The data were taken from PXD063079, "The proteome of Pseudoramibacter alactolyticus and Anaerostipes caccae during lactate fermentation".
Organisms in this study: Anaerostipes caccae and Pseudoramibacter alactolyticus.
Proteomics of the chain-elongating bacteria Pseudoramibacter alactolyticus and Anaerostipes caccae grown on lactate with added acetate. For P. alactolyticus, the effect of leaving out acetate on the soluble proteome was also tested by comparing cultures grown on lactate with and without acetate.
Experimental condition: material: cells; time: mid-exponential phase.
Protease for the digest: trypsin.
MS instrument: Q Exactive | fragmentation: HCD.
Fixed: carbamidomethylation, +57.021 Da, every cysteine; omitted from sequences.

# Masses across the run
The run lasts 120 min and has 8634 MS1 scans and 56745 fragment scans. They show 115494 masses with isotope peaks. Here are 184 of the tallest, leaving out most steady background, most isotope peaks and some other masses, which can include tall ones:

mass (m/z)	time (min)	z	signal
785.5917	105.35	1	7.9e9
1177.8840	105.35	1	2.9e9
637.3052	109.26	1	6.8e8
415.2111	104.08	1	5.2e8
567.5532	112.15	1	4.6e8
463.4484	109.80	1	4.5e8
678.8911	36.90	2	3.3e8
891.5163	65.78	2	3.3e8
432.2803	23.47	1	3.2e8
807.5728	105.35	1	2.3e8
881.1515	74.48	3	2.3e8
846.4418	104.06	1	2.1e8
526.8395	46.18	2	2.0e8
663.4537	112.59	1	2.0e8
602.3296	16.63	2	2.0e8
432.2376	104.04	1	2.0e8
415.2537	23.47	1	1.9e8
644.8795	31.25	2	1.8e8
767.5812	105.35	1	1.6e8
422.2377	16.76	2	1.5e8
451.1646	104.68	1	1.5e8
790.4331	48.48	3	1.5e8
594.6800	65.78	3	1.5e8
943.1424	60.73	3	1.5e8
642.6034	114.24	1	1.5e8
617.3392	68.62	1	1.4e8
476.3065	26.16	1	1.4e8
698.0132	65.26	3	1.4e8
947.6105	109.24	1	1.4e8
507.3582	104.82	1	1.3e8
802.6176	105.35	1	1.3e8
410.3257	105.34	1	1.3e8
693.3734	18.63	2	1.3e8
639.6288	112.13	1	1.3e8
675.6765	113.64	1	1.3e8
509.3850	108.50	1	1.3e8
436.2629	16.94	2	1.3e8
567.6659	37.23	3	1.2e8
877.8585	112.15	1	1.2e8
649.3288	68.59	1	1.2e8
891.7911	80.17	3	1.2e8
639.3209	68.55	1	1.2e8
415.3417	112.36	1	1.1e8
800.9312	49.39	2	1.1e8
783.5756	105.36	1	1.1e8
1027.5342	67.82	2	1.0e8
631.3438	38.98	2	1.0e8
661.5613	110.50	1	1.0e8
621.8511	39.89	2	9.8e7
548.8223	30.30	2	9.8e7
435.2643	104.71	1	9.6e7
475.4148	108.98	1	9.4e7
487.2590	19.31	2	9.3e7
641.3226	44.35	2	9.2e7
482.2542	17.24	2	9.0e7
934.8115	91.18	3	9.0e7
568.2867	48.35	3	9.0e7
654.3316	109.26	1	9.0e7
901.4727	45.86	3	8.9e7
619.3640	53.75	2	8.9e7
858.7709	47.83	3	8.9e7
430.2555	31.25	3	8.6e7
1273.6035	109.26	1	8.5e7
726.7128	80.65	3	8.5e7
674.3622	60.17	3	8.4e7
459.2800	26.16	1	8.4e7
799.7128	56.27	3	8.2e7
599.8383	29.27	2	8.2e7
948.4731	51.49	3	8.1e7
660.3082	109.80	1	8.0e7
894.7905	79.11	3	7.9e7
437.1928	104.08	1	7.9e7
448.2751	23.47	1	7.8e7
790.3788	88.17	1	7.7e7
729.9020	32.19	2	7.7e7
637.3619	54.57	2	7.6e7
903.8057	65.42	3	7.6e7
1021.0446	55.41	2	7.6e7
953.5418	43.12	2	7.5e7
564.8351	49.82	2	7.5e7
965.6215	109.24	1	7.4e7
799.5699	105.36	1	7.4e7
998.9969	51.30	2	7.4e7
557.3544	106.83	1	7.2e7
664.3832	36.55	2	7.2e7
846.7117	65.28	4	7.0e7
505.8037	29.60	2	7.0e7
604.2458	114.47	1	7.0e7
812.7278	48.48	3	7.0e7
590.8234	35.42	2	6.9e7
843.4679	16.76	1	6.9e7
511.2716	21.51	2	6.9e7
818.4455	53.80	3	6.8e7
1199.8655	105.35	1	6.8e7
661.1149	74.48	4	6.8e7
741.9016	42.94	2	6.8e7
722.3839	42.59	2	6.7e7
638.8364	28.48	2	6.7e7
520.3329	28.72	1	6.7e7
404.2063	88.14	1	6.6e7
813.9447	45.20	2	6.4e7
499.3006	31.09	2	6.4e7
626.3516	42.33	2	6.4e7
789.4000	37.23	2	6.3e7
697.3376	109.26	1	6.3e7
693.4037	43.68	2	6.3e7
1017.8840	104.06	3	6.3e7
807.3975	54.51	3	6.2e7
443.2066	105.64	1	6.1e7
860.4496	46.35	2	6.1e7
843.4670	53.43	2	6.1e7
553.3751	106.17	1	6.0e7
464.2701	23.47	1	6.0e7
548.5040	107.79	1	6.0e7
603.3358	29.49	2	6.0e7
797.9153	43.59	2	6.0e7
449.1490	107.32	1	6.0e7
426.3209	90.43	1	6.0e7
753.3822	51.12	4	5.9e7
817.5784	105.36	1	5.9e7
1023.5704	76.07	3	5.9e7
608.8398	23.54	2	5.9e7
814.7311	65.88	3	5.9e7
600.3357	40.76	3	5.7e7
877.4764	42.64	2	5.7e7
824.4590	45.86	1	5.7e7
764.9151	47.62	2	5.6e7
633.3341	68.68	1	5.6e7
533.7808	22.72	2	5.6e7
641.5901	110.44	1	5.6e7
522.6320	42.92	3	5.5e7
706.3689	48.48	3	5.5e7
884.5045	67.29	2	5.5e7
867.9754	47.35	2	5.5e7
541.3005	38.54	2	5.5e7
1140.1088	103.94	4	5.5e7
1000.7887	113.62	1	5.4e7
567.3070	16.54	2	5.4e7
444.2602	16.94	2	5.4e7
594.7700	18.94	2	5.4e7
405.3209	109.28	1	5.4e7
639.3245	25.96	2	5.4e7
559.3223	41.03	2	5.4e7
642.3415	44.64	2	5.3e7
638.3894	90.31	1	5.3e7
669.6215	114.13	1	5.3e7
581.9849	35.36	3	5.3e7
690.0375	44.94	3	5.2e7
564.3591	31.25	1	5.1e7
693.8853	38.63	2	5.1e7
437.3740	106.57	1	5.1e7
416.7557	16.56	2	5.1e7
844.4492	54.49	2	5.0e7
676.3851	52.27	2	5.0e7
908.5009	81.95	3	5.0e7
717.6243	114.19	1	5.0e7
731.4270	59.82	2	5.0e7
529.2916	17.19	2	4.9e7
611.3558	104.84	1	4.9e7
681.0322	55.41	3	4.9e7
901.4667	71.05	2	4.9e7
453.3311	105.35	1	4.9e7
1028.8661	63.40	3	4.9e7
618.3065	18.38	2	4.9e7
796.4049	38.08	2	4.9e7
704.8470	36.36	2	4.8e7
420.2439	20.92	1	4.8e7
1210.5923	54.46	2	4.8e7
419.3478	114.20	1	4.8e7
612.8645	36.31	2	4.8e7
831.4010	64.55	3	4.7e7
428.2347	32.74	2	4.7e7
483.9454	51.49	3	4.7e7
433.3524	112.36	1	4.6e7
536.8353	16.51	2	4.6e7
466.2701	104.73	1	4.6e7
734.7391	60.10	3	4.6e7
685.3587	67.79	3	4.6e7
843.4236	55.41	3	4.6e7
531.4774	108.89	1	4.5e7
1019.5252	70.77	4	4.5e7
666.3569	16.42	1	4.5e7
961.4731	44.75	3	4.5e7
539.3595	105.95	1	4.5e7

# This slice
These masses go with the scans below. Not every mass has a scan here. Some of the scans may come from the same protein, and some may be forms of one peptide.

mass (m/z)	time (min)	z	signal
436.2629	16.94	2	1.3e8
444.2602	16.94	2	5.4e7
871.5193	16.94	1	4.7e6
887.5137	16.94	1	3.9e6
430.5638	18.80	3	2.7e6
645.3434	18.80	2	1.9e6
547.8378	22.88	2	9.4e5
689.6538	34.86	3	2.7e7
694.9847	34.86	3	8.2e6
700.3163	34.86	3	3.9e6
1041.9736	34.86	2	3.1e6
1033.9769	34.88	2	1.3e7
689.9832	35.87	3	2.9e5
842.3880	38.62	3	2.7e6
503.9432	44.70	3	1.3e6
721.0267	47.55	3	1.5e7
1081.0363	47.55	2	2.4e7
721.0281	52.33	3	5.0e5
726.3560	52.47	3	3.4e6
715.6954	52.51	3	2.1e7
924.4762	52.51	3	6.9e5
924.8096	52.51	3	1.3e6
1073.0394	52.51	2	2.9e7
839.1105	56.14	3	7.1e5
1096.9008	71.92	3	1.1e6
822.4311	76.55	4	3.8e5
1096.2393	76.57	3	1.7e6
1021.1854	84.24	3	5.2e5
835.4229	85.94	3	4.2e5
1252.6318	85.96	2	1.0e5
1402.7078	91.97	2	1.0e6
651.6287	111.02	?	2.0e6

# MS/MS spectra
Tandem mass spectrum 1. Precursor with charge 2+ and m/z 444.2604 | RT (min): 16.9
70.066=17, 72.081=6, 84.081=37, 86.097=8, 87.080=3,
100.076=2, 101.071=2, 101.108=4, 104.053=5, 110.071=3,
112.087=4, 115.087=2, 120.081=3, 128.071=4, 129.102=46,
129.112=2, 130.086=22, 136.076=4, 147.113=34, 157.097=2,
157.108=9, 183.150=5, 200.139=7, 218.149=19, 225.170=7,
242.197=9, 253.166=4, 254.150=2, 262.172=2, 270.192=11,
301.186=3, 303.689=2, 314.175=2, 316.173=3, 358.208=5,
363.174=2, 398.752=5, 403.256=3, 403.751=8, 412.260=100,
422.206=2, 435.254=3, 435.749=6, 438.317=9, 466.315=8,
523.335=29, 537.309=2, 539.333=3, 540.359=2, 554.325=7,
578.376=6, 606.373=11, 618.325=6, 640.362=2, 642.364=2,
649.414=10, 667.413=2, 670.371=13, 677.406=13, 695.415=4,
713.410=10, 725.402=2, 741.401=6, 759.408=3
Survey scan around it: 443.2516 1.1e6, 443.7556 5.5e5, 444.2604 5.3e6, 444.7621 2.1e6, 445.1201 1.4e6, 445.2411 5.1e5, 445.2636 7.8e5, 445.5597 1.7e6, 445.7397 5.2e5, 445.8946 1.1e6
Rank 1: RIPVGM[Oxidation]AK (99%)
Protein: short-chain-enoyl-CoA hydratase (crt, E6MHW1)
Ions assigned: 412.260: precursor-CH4SO²⁺; 129.102: y1-H2O; 84.081: K-NH3 immonium; 147.113: y1; 523.335: b5; 130.086: y1-NH3; 218.149: y2; 70.066: P immonium; 677.406: b7-CH4SO; 670.371: b6; 606.373: b6-CH4SO; 270.192: b2; 713.410: a7; 438.317: a4; 242.197: a2; 466.315: b4; 86.097: L/I immonium; 200.139: y2-H2O; 618.325: y6; 435.749: precursor-NH3²⁺; 741.401: b7; 72.081: V immonium; 358.208: y4-CH4SO; 104.053: M immonium; 112.087: R-NH3 immonium; 101.108: K immonium; 253.166: b2-NH3; 301.186: y3-CH4SO; 435.254: precursor-H2O²⁺; 129.112: a1; 667.413: y7-CH4SO; 262.172: b5²⁺; 422.206: y4; 254.150: PVG internal

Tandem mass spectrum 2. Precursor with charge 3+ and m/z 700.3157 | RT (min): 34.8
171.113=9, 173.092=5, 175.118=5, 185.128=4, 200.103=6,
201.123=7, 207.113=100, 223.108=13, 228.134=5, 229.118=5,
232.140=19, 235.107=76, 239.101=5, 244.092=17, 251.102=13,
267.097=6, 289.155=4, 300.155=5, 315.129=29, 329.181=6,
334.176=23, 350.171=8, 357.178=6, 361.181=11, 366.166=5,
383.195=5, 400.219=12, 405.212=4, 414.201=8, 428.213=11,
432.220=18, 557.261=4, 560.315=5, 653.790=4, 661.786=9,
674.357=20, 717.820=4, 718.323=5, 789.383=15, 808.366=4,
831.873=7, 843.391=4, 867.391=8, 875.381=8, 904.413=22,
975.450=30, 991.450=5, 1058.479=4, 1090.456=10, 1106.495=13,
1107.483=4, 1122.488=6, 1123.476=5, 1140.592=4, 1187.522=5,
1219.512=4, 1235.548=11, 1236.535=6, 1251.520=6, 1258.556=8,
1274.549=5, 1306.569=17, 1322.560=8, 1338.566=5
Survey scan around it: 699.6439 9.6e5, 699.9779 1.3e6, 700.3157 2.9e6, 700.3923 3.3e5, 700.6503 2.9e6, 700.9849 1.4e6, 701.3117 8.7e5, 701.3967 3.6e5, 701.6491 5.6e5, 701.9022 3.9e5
Rank 1: none found

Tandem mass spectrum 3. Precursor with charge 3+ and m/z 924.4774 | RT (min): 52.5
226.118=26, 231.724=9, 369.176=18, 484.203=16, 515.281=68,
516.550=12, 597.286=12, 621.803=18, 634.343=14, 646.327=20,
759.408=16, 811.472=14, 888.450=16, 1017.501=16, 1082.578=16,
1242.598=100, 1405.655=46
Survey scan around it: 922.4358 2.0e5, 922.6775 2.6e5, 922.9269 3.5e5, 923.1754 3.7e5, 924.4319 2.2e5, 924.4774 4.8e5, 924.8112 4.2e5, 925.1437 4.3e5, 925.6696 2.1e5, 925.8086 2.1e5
Rank 1: AQDALKWGLVNAVYPQEELMPAAEK (90%)
Protein: short-chain-enoyl-CoA hydratase (crt, E6MHW1)
Ions assigned: 1242.598: y11; 515.281: y5; 1405.655: y12; 226.118: PQ internal; 646.327: y6; 369.176: PAAE internal; 621.803: y11²⁺; 484.203: PQEE internal; 1017.501: y9; 759.408: y7; 1082.578: b10; 888.450: y8; 634.343: b12²⁺; 597.286: PQEEL internal

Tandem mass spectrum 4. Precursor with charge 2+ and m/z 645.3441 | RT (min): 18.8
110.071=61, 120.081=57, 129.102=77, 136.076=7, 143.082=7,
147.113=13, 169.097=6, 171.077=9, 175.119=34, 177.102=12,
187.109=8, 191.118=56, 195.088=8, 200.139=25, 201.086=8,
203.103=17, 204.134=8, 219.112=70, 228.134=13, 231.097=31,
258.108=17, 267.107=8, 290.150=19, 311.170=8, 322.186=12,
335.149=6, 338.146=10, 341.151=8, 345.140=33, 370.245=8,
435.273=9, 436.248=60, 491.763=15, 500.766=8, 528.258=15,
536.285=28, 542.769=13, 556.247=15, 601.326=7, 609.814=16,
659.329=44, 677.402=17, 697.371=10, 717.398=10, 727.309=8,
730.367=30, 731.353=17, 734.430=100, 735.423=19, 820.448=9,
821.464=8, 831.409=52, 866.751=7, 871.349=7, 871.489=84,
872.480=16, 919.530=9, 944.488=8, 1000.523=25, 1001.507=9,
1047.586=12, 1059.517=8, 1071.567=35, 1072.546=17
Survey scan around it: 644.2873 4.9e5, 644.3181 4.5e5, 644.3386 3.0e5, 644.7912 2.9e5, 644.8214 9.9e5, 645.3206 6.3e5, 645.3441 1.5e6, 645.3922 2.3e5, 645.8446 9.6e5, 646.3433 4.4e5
Rank 1: AFAEHGNKLFR (99%)
Protein: short-chain-enoyl-CoA hydratase (crt, E6MHW1)
Ions assigned: 734.430: y6; 871.489: y7; 219.112: b2; 110.071: H immonium; 436.248: y7²⁺; 120.081: F immonium; 191.118: a2; 1071.567: y9; 175.119: y1; 536.285: y9²⁺; 1000.523: y8; 290.150: b3; 677.402: y5; 609.814: y10²⁺; 491.763: y8-H2O²⁺; 528.258: a5; 556.247: b5; 322.186: y2; 338.146: AEH internal; 717.398: y6-NH3; 435.273: y3; 201.086: AE internal; 500.766: y8²⁺; 267.107: EH internal; 727.309: b7; 195.088: HG internal

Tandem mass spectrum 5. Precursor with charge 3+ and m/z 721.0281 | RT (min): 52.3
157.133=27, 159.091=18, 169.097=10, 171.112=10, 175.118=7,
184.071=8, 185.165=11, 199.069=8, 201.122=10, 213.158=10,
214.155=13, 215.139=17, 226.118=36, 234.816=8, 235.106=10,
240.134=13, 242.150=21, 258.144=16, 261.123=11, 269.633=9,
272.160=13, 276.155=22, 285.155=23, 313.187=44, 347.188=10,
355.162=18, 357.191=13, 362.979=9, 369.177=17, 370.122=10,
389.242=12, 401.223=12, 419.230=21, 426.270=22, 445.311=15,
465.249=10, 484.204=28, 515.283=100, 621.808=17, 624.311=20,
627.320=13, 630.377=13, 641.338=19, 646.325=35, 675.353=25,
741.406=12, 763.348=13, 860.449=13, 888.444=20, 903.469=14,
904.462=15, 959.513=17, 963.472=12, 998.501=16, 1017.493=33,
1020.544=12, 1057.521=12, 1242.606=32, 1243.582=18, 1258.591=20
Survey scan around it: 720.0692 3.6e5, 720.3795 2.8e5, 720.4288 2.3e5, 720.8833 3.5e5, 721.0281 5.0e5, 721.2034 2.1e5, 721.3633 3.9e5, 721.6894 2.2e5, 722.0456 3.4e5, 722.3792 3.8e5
Against scan 3, this peptide measures about 610.35 Da lighter. The peaks in common include scan 3's y5, y6, y8 and y9.
Rank 1: WGLVNAVYP[Oxidation]QEELMPAAEK (90%); WGLVNAVYPQEELM[Oxidation]PAAEK (10%)
Protein: short-chain-enoyl-CoA hydratase (crt, E6MHW1)
Ions assigned, assuming the first: 515.283: y5; 646.325: y6; 1017.493: y9; 285.155: VNA internal; 276.155: y2; 624.311: b6-NH3; 1258.591: y11; 888.444: y8; 641.338: b6; 159.091: W immonium; 369.177: PAAE internal; 998.501: b9-H2O; 258.144: y5²⁺; 903.469: b8; 357.191: b3; 240.134: PAA internal; 741.406: y7-H2O; 347.188: y3

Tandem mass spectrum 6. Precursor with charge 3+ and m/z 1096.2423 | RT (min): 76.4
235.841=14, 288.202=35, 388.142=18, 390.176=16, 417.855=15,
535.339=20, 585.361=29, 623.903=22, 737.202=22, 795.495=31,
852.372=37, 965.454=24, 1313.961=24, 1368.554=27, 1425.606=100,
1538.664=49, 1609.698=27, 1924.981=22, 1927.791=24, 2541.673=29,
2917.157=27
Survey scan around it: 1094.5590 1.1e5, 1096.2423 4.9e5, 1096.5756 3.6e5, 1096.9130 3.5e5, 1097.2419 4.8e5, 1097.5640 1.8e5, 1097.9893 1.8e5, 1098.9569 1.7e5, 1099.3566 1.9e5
Rank 1: KIETLPIPVIAAINGFALGGGCELSMACDIR (90%)
Protein: short-chain-enoyl-CoA hydratase (crt, E6MHW1)
Ions assigned: 1425.606: y13; 1538.664: y14; 852.372: y7; 288.202: y2; 795.495: b7; 585.361: b5; 1609.698: y15; 1368.554: y12; 965.454: y8; 623.903: b12²⁺; 390.176: NGFA internal

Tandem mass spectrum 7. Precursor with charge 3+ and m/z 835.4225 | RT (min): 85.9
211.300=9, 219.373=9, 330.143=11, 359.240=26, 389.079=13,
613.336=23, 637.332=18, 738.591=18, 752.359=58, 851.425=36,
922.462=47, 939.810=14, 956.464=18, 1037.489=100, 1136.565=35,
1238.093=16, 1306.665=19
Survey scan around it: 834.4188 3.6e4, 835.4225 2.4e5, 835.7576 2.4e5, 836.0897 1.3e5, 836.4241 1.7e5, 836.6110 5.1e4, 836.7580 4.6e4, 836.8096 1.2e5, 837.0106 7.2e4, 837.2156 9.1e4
Rank 1: ALNSQVLDDLEAVVDAVDYDAIR (90%)
Protein: short-chain-enoyl-CoA hydratase (crt, E6MHW1)
Ions assigned: 1037.489: y9; 752.359: y6; 922.462: y8; 851.425: y7; 1136.565: y10; 359.240: y3; 613.336: b6; 1306.665: y12; 956.464: b9; 637.332: y5; 330.143: NSQ internal

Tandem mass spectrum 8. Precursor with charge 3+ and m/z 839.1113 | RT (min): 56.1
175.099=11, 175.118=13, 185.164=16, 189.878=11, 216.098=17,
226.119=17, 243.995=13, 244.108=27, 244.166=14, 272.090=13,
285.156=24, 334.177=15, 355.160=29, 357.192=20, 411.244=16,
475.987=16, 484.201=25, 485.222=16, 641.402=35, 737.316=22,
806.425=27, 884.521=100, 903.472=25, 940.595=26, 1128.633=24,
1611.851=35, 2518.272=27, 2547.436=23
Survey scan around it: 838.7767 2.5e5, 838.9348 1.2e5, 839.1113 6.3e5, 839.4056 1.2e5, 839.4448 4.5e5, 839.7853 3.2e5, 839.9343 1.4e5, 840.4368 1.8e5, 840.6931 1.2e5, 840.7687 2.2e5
Rank 1: WGLVNAVYPQEELMPAAEKLAGK selected as M+1 (60%)
Protein: short-chain-enoyl-CoA hydratase (crt, E6MHW1), if the peptide is right
Ions assigned: 884.521: y9; 1611.851: y15; 355.160: PQE internal; 806.425: y15²⁺; 244.108: b2; 484.201: PQEE internal; 903.472: b8; 285.156: VNA internal; 357.192: b3; 334.177: AVY internal

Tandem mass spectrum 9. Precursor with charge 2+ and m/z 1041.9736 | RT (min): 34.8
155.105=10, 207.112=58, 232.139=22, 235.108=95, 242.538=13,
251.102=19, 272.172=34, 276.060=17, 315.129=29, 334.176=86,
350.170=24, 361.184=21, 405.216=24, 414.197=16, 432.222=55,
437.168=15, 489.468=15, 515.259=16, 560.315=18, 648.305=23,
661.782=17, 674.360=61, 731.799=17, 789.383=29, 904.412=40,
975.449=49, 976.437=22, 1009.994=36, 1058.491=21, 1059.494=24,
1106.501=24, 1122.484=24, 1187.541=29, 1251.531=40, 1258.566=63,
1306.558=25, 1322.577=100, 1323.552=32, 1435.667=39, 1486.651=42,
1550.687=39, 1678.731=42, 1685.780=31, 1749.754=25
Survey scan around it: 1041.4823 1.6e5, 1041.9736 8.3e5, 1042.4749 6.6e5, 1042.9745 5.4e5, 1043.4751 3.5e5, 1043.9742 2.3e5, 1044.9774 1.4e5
Rank 1: SFVAGADIAEM[Oxidation]ADDNKAEGR (99%)
Protein: short-chain-enoyl-CoA hydratase (crt, E6MHW1)
Ions assigned: 1322.577: y12; 235.108: b2; 334.176: b3; 1258.566: y12-CH4SO; 674.360: y6; 207.112: a2; 432.222: y4; 975.449: y9; 1678.731: y16; 1251.531: y11; 904.412: y8; 1435.667: y13; 1550.687: y14; 1685.780: y17-CH4SO; 315.129: AGAD internal; 789.383: y7; 1749.754: y17; 405.216: b4; 1122.484: y10; 1059.494: y10-CH4SO iso1; 648.305: b7; 232.139: y2; 361.184: y3; 1058.491: y10-CH4SO; 560.315: y5; 661.782: y12²⁺; 515.259: b6-H2O

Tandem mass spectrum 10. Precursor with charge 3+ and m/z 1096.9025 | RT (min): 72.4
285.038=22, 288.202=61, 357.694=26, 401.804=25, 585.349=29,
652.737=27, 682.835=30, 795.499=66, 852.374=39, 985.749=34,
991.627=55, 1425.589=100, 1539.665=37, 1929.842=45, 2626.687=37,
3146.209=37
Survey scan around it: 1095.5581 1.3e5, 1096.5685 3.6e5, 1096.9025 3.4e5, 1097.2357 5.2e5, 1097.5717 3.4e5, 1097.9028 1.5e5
Rank 1: KIETLPIPVIAAIN[Deamidated]GFALGGGCELSMACDIR selected as M+1 (55%)
Protein: short-chain-enoyl-CoA hydratase (crt, E6MHW1), if the peptide is right
Ions assigned: 1425.589: y13; 795.499: b7; 288.202: y2; 991.627: b9; 852.374: y7; 585.349: b5

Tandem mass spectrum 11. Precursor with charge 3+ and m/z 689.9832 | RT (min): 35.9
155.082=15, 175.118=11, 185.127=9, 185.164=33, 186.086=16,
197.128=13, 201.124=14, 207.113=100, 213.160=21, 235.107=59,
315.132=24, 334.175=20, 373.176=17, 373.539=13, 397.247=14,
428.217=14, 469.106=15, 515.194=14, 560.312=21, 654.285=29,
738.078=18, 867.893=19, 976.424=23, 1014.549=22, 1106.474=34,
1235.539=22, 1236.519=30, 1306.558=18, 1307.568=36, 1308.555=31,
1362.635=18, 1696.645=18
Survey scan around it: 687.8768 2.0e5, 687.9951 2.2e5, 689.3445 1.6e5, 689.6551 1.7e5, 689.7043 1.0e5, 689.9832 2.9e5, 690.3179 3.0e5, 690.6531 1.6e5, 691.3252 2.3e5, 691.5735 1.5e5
Against scan 9, this peptide measures about 15.00 Da lighter. Recurring here: scan 9's b2, b3 and y5. Moved by the same mass, divided by the ion's charge: that scan's y11 to 1236.519, y12 to 1307.568, y12²⁺ to 654.285.
Rank 1: SFVAGADIAEMADDN[Deamidated]KAEGR (85%)
Protein: short-chain-enoyl-CoA hydratase (crt, E6MHW1)
Ions assigned: 207.113: a2; 235.107: b2; 1307.568: y12; 1236.519: y11; 654.285: y12²⁺; 315.132: AGAD internal; 976.424: y9; 560.312: y5; 334.175: b3; 867.893: y17²⁺; 175.118: y1; 185.127: IA internal

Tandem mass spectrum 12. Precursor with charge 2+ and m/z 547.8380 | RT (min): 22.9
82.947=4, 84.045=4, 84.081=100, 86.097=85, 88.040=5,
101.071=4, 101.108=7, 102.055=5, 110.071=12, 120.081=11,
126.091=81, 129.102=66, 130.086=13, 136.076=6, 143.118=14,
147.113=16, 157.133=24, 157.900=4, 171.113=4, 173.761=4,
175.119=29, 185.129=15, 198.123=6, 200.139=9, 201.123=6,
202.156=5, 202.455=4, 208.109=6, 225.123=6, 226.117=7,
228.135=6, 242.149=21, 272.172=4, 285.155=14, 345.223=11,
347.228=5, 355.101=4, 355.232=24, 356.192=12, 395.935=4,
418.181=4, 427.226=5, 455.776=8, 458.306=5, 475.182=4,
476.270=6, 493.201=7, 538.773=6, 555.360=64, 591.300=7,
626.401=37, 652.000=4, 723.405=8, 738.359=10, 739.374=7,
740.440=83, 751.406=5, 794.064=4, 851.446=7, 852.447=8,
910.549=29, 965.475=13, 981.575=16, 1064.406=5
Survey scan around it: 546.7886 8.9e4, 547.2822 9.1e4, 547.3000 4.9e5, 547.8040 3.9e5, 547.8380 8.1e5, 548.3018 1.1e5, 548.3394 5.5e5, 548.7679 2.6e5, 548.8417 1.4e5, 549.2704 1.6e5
Rank 1: IAK[Acetyl]NAPIAVR (99%)
Protein: short-chain-enoyl-CoA hydratase (crt, E6MHW1)
Ions assigned: 86.097: L/I immonium; 740.440: y7; 126.091: K(ac)-NH3 immonium; 555.360: y5; 626.401: y6; 175.119: y1; 910.549: y8; 355.232: b3; 157.133: a2; 242.149: AK[Acetyl] internal; 981.575: y9; 185.129: b2; 285.155: K[Acetyl]N internal; 143.118: K(ac) immonium; 356.192: AK[Acetyl]N internal; 345.223: y3; 455.776: y8²⁺; 723.405: y7-NH3; 458.306: y4; 427.226: AK[Acetyl]NA internal; 171.113: AV internal
Probably mixed in: KNIFDETVK (2+, m/z 547.30): 147.113: y1; 347.228: y3; 476.270: y4; 591.300: y5; 851.446: y7

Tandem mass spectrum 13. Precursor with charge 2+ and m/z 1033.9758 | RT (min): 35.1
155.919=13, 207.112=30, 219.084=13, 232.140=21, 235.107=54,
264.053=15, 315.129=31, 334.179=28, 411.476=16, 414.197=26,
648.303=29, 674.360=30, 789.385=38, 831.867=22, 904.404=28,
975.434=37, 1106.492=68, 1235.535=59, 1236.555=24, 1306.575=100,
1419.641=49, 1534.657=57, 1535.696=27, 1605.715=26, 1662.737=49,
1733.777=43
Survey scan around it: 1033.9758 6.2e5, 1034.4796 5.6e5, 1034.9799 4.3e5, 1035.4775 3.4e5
Against scan 11, this peptide measures about 0.99 Da lighter. Shared peaks include that scan's b2 and b3. Shifted by that mass: scan 11's y9 to 975.434, y11 to 1235.535, y12 to 1306.575.
Rank 1: SFVAGADIAEMADDNKAEGR (99%)
Protein: short-chain-enoyl-CoA hydratase (crt, E6MHW1)
Ions assigned: 1306.575: y12; 1106.492: y10; 1235.535: y11; 1534.657: y14; 235.107: b2; 1419.641: y13; 1662.737: y16; 1733.777: y17; 789.385: y7; 975.434: y9; 315.129: AGAD internal; 674.360: y6; 207.112: a2; 648.303: b7; 334.179: b3; 904.404: y8; 1605.715: y15; 831.867: y16²⁺; 232.140: y2

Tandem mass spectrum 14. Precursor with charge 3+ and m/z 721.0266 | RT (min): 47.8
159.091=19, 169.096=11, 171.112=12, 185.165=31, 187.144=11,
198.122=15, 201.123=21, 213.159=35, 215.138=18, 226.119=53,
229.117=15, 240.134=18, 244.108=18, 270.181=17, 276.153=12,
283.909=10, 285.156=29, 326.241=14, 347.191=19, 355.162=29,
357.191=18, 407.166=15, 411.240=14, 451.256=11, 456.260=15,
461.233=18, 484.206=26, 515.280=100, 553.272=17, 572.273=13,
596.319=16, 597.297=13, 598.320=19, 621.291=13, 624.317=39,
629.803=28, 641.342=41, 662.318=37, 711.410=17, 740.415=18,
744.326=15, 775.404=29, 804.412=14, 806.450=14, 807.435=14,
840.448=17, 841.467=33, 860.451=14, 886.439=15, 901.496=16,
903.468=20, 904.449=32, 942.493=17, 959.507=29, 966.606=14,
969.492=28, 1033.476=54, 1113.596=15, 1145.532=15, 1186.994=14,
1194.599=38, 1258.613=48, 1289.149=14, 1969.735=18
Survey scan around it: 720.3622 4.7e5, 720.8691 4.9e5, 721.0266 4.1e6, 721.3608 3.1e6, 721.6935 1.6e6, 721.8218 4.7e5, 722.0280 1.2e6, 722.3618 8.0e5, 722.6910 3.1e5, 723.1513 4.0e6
Same precursor as scan 5, but 4 min earlier. A modification may sit on another residue here, which would move the fragments between the two sites. Shared peaks include scan 5's b3, b6, b8, y2, y3, y5 and y11.
Rank 1: WGLVNAVYPQEELM[Oxidation]PAAEK (99%)
Protein: short-chain-enoyl-CoA hydratase (crt, E6MHW1)
Ions assigned: 515.280: y5; 1033.476: y9; 226.119: PQ internal; 1258.613: y11; 641.342: b6; 624.317: b6-NH3; 1194.599: y11-CH4SO; 662.318: y6; 213.159: LV internal; 904.449: y8; 185.165: LV-CO internal; 775.404: y7; 285.156: VNA internal; 355.162: PQE internal; 629.803: y11²⁺; 969.492: y9-CH4SO; 484.206: PQEE internal; 903.468: b8; 159.091: W immonium; 598.320: y6-CH4SO; 347.191: y3; 740.415: b7; 240.134: PAA internal; 244.108: b2; 357.191: b3; 553.272: b5-NH3; 840.448: y8-CH4SO; 270.181: GLV internal; 456.260: b4; 886.439: b8-NH3; 198.122: PQ-CO internal; 744.326: PQEELM[Oxidation] internal; 572.273: y10-H2O²⁺; 621.291: y11-NH3²⁺; 171.112: GL internal; 276.153: y2; 169.096: PA internal

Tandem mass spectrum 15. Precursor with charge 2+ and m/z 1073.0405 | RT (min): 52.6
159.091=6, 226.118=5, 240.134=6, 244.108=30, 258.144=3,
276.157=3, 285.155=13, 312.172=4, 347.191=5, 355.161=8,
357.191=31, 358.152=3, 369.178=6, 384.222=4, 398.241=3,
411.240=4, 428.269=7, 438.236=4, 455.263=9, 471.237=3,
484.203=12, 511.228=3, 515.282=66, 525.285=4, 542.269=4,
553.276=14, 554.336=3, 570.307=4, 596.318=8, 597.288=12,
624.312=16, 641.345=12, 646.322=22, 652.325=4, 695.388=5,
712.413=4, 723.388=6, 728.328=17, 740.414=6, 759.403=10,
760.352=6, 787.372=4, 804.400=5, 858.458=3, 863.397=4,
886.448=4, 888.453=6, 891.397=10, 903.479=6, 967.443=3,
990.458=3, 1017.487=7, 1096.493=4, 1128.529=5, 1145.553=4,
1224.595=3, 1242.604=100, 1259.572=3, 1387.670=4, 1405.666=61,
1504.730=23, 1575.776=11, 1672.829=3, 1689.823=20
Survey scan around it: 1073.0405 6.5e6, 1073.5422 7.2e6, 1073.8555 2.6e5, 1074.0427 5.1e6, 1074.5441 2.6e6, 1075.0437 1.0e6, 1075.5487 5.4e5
Compared with scan 14, this peptide measures about 15.99 Da lighter. Recurring here: scan 14's b2, b3, b6, b7, b8, y2, y3 and y5. Moved by the same mass: scan 14's y6 to 646.322, y7 to 759.403, y8 to 888.453, y9 to 1017.487, y11 to 1242.604.
Rank 1: WGLVNAVYPQEELMPAAEK (99%)
Protein: short-chain-enoyl-CoA hydratase (crt, E6MHW1)
Ions assigned: 1242.604: y11; 515.282: y5; 1405.666: y12; 357.191: b3; 244.108: b2; 1504.730: y13; 646.322: y6; 1689.823: y15; 728.328: PQEELM internal; 624.312: b6-NH3; 553.276: b5-NH3; 285.155: VNA internal; 641.345: b6; 484.203: PQEE internal; 597.288: PQEEL internal; 1575.776: y14; 759.403: y7; 355.161: PQE internal; 1017.487: y9; 240.134: PAA internal; 903.479: b8; 723.388: b7-NH3; 369.178: PAAE internal; 159.091: W immonium; 888.453: y8; 740.414: b7; 347.191: y3; 1128.529: y10-NH3; 226.118: PQ internal; 1145.553: y10; 1387.670: y12-H2O; 384.222: GLVN internal; 712.413: a7; 570.307: b5; 886.448: b8-NH3; 258.144: y2-H2O; 276.157: y2; 1224.595: y11-H2O; 398.241: LVNA internal

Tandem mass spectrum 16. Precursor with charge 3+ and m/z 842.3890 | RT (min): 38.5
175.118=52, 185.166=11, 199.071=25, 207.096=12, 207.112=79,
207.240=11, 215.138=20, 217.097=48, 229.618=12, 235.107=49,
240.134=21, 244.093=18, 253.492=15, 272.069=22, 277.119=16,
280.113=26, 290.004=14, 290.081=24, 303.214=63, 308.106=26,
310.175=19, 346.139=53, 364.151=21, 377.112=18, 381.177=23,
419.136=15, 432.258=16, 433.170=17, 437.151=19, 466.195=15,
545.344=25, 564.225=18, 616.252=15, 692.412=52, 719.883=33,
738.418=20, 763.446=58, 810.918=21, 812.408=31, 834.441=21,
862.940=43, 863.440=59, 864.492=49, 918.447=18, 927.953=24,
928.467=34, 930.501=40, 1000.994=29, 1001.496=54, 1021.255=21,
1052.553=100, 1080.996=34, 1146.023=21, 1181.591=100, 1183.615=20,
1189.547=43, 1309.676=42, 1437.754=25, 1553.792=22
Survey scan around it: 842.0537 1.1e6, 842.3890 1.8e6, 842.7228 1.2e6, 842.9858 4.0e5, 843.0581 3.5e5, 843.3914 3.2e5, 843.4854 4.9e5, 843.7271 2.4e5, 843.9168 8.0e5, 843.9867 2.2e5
Rank 1: FSECFETADQKEGMTAFLEKR selected as M+1 (99%)
Protein: short-chain-enoyl-CoA hydratase (crt, E6MHW1)
Ions assigned: 1181.591: y10; 1052.553: y9; 207.112: a2; 303.214: y2; 863.440: y15²⁺ iso1; 763.446: y6; 1001.496: y17²⁺ iso1; 346.139: b3-H2O; 175.118: y1; 692.412: y5; 864.492: y7; 235.107: b2; 217.097: b2-H2O; 862.940: y15²⁺; 1309.676: y11; 1080.996: y18²⁺; 812.408: y14²⁺; 1000.994: y17²⁺; 280.113: CF-CO internal; 308.106: CF internal; 545.344: y4; 1437.754: y12; 290.081: EC internal; 272.069: EC-H2O internal; 364.151: b3; 437.151: ECF internal; 377.112: SEC internal; 918.447: y16-H2O²⁺; 244.093: DQ internal; 277.119: FE internal; 432.258: y3; 419.136: ECF-H2O internal

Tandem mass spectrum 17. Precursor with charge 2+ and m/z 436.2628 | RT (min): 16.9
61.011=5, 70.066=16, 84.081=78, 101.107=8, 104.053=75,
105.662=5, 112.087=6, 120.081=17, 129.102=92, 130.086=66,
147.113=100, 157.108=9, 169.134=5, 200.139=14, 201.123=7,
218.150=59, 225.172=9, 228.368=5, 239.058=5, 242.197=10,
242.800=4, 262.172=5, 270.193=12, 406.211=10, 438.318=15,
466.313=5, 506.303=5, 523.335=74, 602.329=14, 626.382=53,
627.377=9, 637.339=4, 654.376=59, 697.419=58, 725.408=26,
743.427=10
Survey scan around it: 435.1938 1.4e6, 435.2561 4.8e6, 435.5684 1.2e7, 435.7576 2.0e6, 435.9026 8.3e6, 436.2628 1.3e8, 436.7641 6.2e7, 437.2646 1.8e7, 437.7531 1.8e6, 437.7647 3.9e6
Against scan 1, this peptide measures about 16.00 Da lighter. The peaks in common include scan 1's b2, b4, b5, b5²⁺, y1 and y2. Shifted by that mass: that scan's b6 to 654.376, b7 to 725.408, y4 to 406.211, y6 to 602.329.
Rank 1: RIPVGMAK (99%)
Protein: short-chain-enoyl-CoA hydratase (crt, E6MHW1)
Ions assigned: 147.113: y1; 129.102: y1-H2O; 84.081: K-NH3 immonium; 104.053: M immonium; 523.335: b5; 130.086: y1-NH3; 218.150: y2; 654.376: b6; 697.419: a7; 626.382: a6; 725.408: b7; 70.066: P immonium; 438.318: a4; 602.329: y6; 200.139: y2-H2O; 270.193: b2; 242.197: a2; 406.211: y4; 101.107: K immonium; 201.123: y2-NH3; 112.087: R-NH3 immonium; 506.303: b5-NH3; 262.172: b5²⁺; 466.313: b4

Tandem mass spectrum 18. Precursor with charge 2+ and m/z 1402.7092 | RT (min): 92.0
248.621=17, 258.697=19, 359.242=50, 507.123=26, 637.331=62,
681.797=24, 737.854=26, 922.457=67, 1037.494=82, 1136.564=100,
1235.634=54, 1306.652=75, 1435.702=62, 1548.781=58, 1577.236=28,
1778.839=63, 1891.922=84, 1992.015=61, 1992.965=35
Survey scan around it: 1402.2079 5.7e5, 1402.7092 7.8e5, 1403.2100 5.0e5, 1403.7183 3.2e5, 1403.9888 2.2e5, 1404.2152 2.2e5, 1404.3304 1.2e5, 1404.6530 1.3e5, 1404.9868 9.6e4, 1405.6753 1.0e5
Rank 1: ALN[Deamidated]ALNSQVLDDLEAVVDAVDYDAIR selected as M+1 (35%); ALNALN[Deamidated]SQVLDDLEAVVDAVDYDAIR selected as M+1 (30%); ALNALNSQVLDDLEAVVDAVDYDAIR selected as M+2 (15%); ALNALNSQ[Deamidated]VLDDLEAVVDAVDYDAIR selected as M+1 (5%)
Protein: short-chain-enoyl-CoA hydratase (crt, E6MHW1)
Ions assigned, assuming the first: 1136.564: y10; 1891.922: y17; 1037.494: y9; 1306.652: y12; 922.457: y8; 1778.839: y16; 1435.702: y13; 637.331: y5; 1548.781: y14; 1235.634: y11; 359.242: y3

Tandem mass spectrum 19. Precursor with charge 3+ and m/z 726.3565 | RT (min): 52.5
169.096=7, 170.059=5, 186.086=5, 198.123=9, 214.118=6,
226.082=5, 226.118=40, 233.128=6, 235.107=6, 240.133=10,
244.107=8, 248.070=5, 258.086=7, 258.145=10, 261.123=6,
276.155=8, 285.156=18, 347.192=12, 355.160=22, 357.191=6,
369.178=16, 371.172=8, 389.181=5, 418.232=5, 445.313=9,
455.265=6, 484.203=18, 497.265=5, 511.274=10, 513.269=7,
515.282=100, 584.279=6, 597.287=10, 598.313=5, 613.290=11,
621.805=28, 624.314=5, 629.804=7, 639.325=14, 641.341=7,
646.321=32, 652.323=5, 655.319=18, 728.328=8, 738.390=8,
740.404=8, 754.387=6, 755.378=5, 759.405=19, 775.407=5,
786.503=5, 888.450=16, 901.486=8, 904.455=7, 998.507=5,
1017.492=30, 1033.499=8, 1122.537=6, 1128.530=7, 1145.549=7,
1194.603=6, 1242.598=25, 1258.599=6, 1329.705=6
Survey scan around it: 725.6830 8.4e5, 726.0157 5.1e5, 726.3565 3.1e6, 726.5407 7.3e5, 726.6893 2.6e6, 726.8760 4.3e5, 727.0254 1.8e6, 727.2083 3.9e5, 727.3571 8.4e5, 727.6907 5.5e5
Rank 1: not identified

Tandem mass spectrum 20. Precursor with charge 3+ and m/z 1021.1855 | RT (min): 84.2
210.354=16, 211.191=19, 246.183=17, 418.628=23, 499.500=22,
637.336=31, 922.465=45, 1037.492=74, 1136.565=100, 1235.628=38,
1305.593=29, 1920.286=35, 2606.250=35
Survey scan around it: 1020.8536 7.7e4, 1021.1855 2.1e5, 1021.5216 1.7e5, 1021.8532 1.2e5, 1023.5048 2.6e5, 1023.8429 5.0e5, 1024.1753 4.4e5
Rank 1: EKALN[Deamidated]ALNSQVLDDLEAVVDAVDYDAIR selected as M+1 (25%); EKALNALN[Deamidated]SQVLDDLEAVVDAVDYDAIR selected as M+1 (25%); EKALNALNSQ[Deamidated]VLDDLEAVVDAVDYDAIR selected as M+1 (5%)
Protein: short-chain-enoyl-CoA hydratase (crt, E6MHW1), if the peptide is right
Ions assigned, assuming the first: 1136.565: y10; 1037.492: y9; 922.465: y8; 1235.628: y11; 637.336: y5

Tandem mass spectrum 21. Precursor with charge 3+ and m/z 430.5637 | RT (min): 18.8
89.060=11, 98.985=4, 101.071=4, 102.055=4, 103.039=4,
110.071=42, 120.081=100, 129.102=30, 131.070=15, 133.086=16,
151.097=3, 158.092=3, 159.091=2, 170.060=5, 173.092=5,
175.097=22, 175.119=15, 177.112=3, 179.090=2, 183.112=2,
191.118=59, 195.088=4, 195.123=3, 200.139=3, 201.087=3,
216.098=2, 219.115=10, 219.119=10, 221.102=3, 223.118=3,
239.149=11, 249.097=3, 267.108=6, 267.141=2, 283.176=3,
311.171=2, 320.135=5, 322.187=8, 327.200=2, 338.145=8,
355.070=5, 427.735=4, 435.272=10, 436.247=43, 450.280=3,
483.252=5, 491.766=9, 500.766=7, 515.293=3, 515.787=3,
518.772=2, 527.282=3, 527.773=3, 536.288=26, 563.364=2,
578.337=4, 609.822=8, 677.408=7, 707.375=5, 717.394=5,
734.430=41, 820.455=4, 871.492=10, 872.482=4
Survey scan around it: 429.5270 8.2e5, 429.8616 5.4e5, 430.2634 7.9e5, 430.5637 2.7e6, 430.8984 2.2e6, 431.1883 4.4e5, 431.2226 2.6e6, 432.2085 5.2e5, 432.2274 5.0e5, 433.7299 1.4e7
Same neutral mass as scan 4, in a different charge state and at about the same time. The peaks in common include scan 4's y3, y5, y6, y7, y7²⁺, y8²⁺, y9²⁺ and y10²⁺.
Rank 1: AFAEHGNKLFR (99%)
Protein: short-chain-enoyl-CoA hydratase (crt, E6MHW1)
Ions assigned: 120.081: F immonium; 191.118: a2; 436.247: y7²⁺; 110.071: H immonium; 734.430: y6; 536.288: y9²⁺; 175.119: y1; 219.115: b2; 871.492: y7; 435.272: y3; 491.766: y8-H2O²⁺; 609.822: y10²⁺; 322.187: y2; 338.145: AEH internal; 677.408: y5; 500.766: y8²⁺; 267.108: EH internal; 173.092: AE-CO internal; 320.135: AEH-H2O internal; 102.055: E immonium; 195.088: HG internal; 427.735: y7-NH3²⁺; 249.097: EH-H2O internal; 527.773: y9-NH3²⁺; 527.282: y9-H2O²⁺; 158.092: y1-NH3; 201.087: AE internal; 563.364: y4

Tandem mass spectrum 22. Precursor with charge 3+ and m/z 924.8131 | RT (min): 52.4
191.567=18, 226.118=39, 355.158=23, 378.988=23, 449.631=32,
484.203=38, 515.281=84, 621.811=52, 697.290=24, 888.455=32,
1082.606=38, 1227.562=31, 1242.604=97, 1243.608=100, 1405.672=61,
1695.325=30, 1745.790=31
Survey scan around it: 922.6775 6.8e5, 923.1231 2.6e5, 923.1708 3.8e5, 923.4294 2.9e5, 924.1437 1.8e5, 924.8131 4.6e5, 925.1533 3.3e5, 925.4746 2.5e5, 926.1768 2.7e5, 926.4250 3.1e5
Rank 1: AQDALKWGLVNAVYPQEELMPAAEK selected as M+1 (60%)
Protein: short-chain-enoyl-CoA hydratase (crt, E6MHW1), if the peptide is right
Ions assigned: 1243.608: y11 iso1; 1242.604: y11; 515.281: y5; 1405.672: y12; 621.811: y11²⁺; 226.118: PQ internal; 1082.606: b10; 484.203: PQEE internal; 888.455: y8

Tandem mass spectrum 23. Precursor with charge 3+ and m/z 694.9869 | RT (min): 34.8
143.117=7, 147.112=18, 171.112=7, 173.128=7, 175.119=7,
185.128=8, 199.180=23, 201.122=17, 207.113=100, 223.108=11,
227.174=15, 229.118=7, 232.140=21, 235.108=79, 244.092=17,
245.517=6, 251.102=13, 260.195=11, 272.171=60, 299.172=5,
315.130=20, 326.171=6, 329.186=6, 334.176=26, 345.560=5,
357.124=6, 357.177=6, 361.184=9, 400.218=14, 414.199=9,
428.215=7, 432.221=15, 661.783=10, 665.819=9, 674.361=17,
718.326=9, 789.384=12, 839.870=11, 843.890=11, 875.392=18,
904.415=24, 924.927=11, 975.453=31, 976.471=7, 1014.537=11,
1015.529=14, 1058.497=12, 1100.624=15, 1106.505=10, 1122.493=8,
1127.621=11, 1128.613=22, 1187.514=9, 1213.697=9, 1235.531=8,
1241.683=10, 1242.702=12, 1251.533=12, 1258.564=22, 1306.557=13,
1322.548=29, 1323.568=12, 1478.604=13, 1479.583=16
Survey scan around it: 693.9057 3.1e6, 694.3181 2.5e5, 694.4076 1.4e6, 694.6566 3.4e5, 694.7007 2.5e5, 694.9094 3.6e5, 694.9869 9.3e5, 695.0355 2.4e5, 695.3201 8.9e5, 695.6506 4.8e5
Same neutral mass as scan 9, in a different charge state and at about the same time. Recurring here: that scan's y6, y7, y8, y9, y10, y11, y12 and y12²⁺.
Rank 1: SFVAGADIAEM[Oxidation]ADDNKAEGR (99%)
Protein: short-chain-enoyl-CoA hydratase (crt, E6MHW1)
Ions assigned: 207.113: a2; 235.108: b2; 975.453: y9; 1322.548: y12; 334.176: b3; 904.415: y8; 1258.564: y12-CH4SO; 232.140: y2; 315.130: AGAD internal; 875.392: y17²⁺; 201.122: DI-CO internal; 244.092: GAD internal; 674.361: y6; 432.221: y4; 789.384: y7; 1251.533: y11; 839.870: y16²⁺; 924.927: y18²⁺; 661.783: y12²⁺; 361.184: y3; 718.326: y13²⁺; 1122.493: y10; 185.128: IA internal; 229.118: DI internal; 175.119: y1; 171.112: VA internal; 143.117: VA-CO internal; 357.177: GADI internal; 299.172: VAGA internal

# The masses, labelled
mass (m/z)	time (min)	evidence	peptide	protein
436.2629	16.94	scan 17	RIPVGMAK	crt
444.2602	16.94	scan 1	RIPVGM[Oxidation]AK	crt
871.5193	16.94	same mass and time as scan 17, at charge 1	RIPVGMAK	crt
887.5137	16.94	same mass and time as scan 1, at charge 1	RIPVGM[Oxidation]AK	crt
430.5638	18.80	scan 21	AFAEHGNKLFR	crt
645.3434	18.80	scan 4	AFAEHGNKLFR	crt
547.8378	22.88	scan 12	IAK[Acetyl]NAPIAVR	crt
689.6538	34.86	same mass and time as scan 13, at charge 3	SFVAGADIAEMADDNKAEGR	crt
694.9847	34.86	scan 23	SFVAGADIAEM[Oxidation]ADDNKAEGR	crt
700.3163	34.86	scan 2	no label	-
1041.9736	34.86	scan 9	SFVAGADIAEM[Oxidation]ADDNKAEGR	crt
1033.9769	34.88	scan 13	SFVAGADIAEMADDNKAEGR	crt
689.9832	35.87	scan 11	SFVAGADIAEMADDN[Deamidated]KAEGR	crt
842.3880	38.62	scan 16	FSECFETADQKEGMTAFLEKR selected as M+1	crt
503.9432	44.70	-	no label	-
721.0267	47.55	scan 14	WGLVNAVYPQEELM[Oxidation]PAAEK	crt
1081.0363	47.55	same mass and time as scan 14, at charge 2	WGLVNAVYPQEELM[Oxidation]PAAEK	crt
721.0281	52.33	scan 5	WGLVNAVYP[Oxidation]QEELMPAAEK (site uncertain)	crt
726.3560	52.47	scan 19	no label	-
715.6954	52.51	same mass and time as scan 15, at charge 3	WGLVNAVYPQEELMPAAEK	crt
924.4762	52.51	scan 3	AQDALKWGLVNAVYPQEELMPAAEK	crt
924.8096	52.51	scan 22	AQDALKWGLVNAVYPQEELMPAAEK selected as M+1 (uncertain)	crt, if the peptide is right
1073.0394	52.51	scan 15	WGLVNAVYPQEELMPAAEK	crt
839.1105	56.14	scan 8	WGLVNAVYPQEELMPAAEKLAGK selected as M+1 (uncertain)	crt, if the peptide is right
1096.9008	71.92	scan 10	KIETLPIPVIAAIN[Deamidated]GFALGGGCELSMACDIR selected as M+1 (uncertain)	crt, if the peptide is right
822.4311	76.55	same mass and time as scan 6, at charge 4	KIETLPIPVIAAINGFALGGGCELSMACDIR	crt
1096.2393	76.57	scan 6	KIETLPIPVIAAINGFALGGGCELSMACDIR	crt
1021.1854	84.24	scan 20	EKALN[Deamidated]ALNSQVLDDLEAVVDAVDYDAIR selected as M+1 (only a guess)	crt, if the peptide is right
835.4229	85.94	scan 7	ALNSQVLDDLEAVVDAVDYDAIR	crt
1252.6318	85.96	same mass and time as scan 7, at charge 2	ALNSQVLDDLEAVVDAVDYDAIR	crt
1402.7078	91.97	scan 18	ALN[Deamidated]ALNSQVLDDLEAVVDAVDYDAIR selected as M+1 (uncertain)	crt
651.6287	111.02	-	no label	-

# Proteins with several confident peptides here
- Scans 1, 3, 4, 5, 6, 7, 9, 11, 12, 13, 14, 15, 16, 17, 18, 21 and 23: 10 peptides of short-chain-enoyl-CoA hydratase (crt, E6MHW1). These scans cover residues 22-47, 58-119, 149-156, 167-191, 196-205 and 230-250 of its 258 residues. Scans 8, 10, 20 and 22 may belong here too.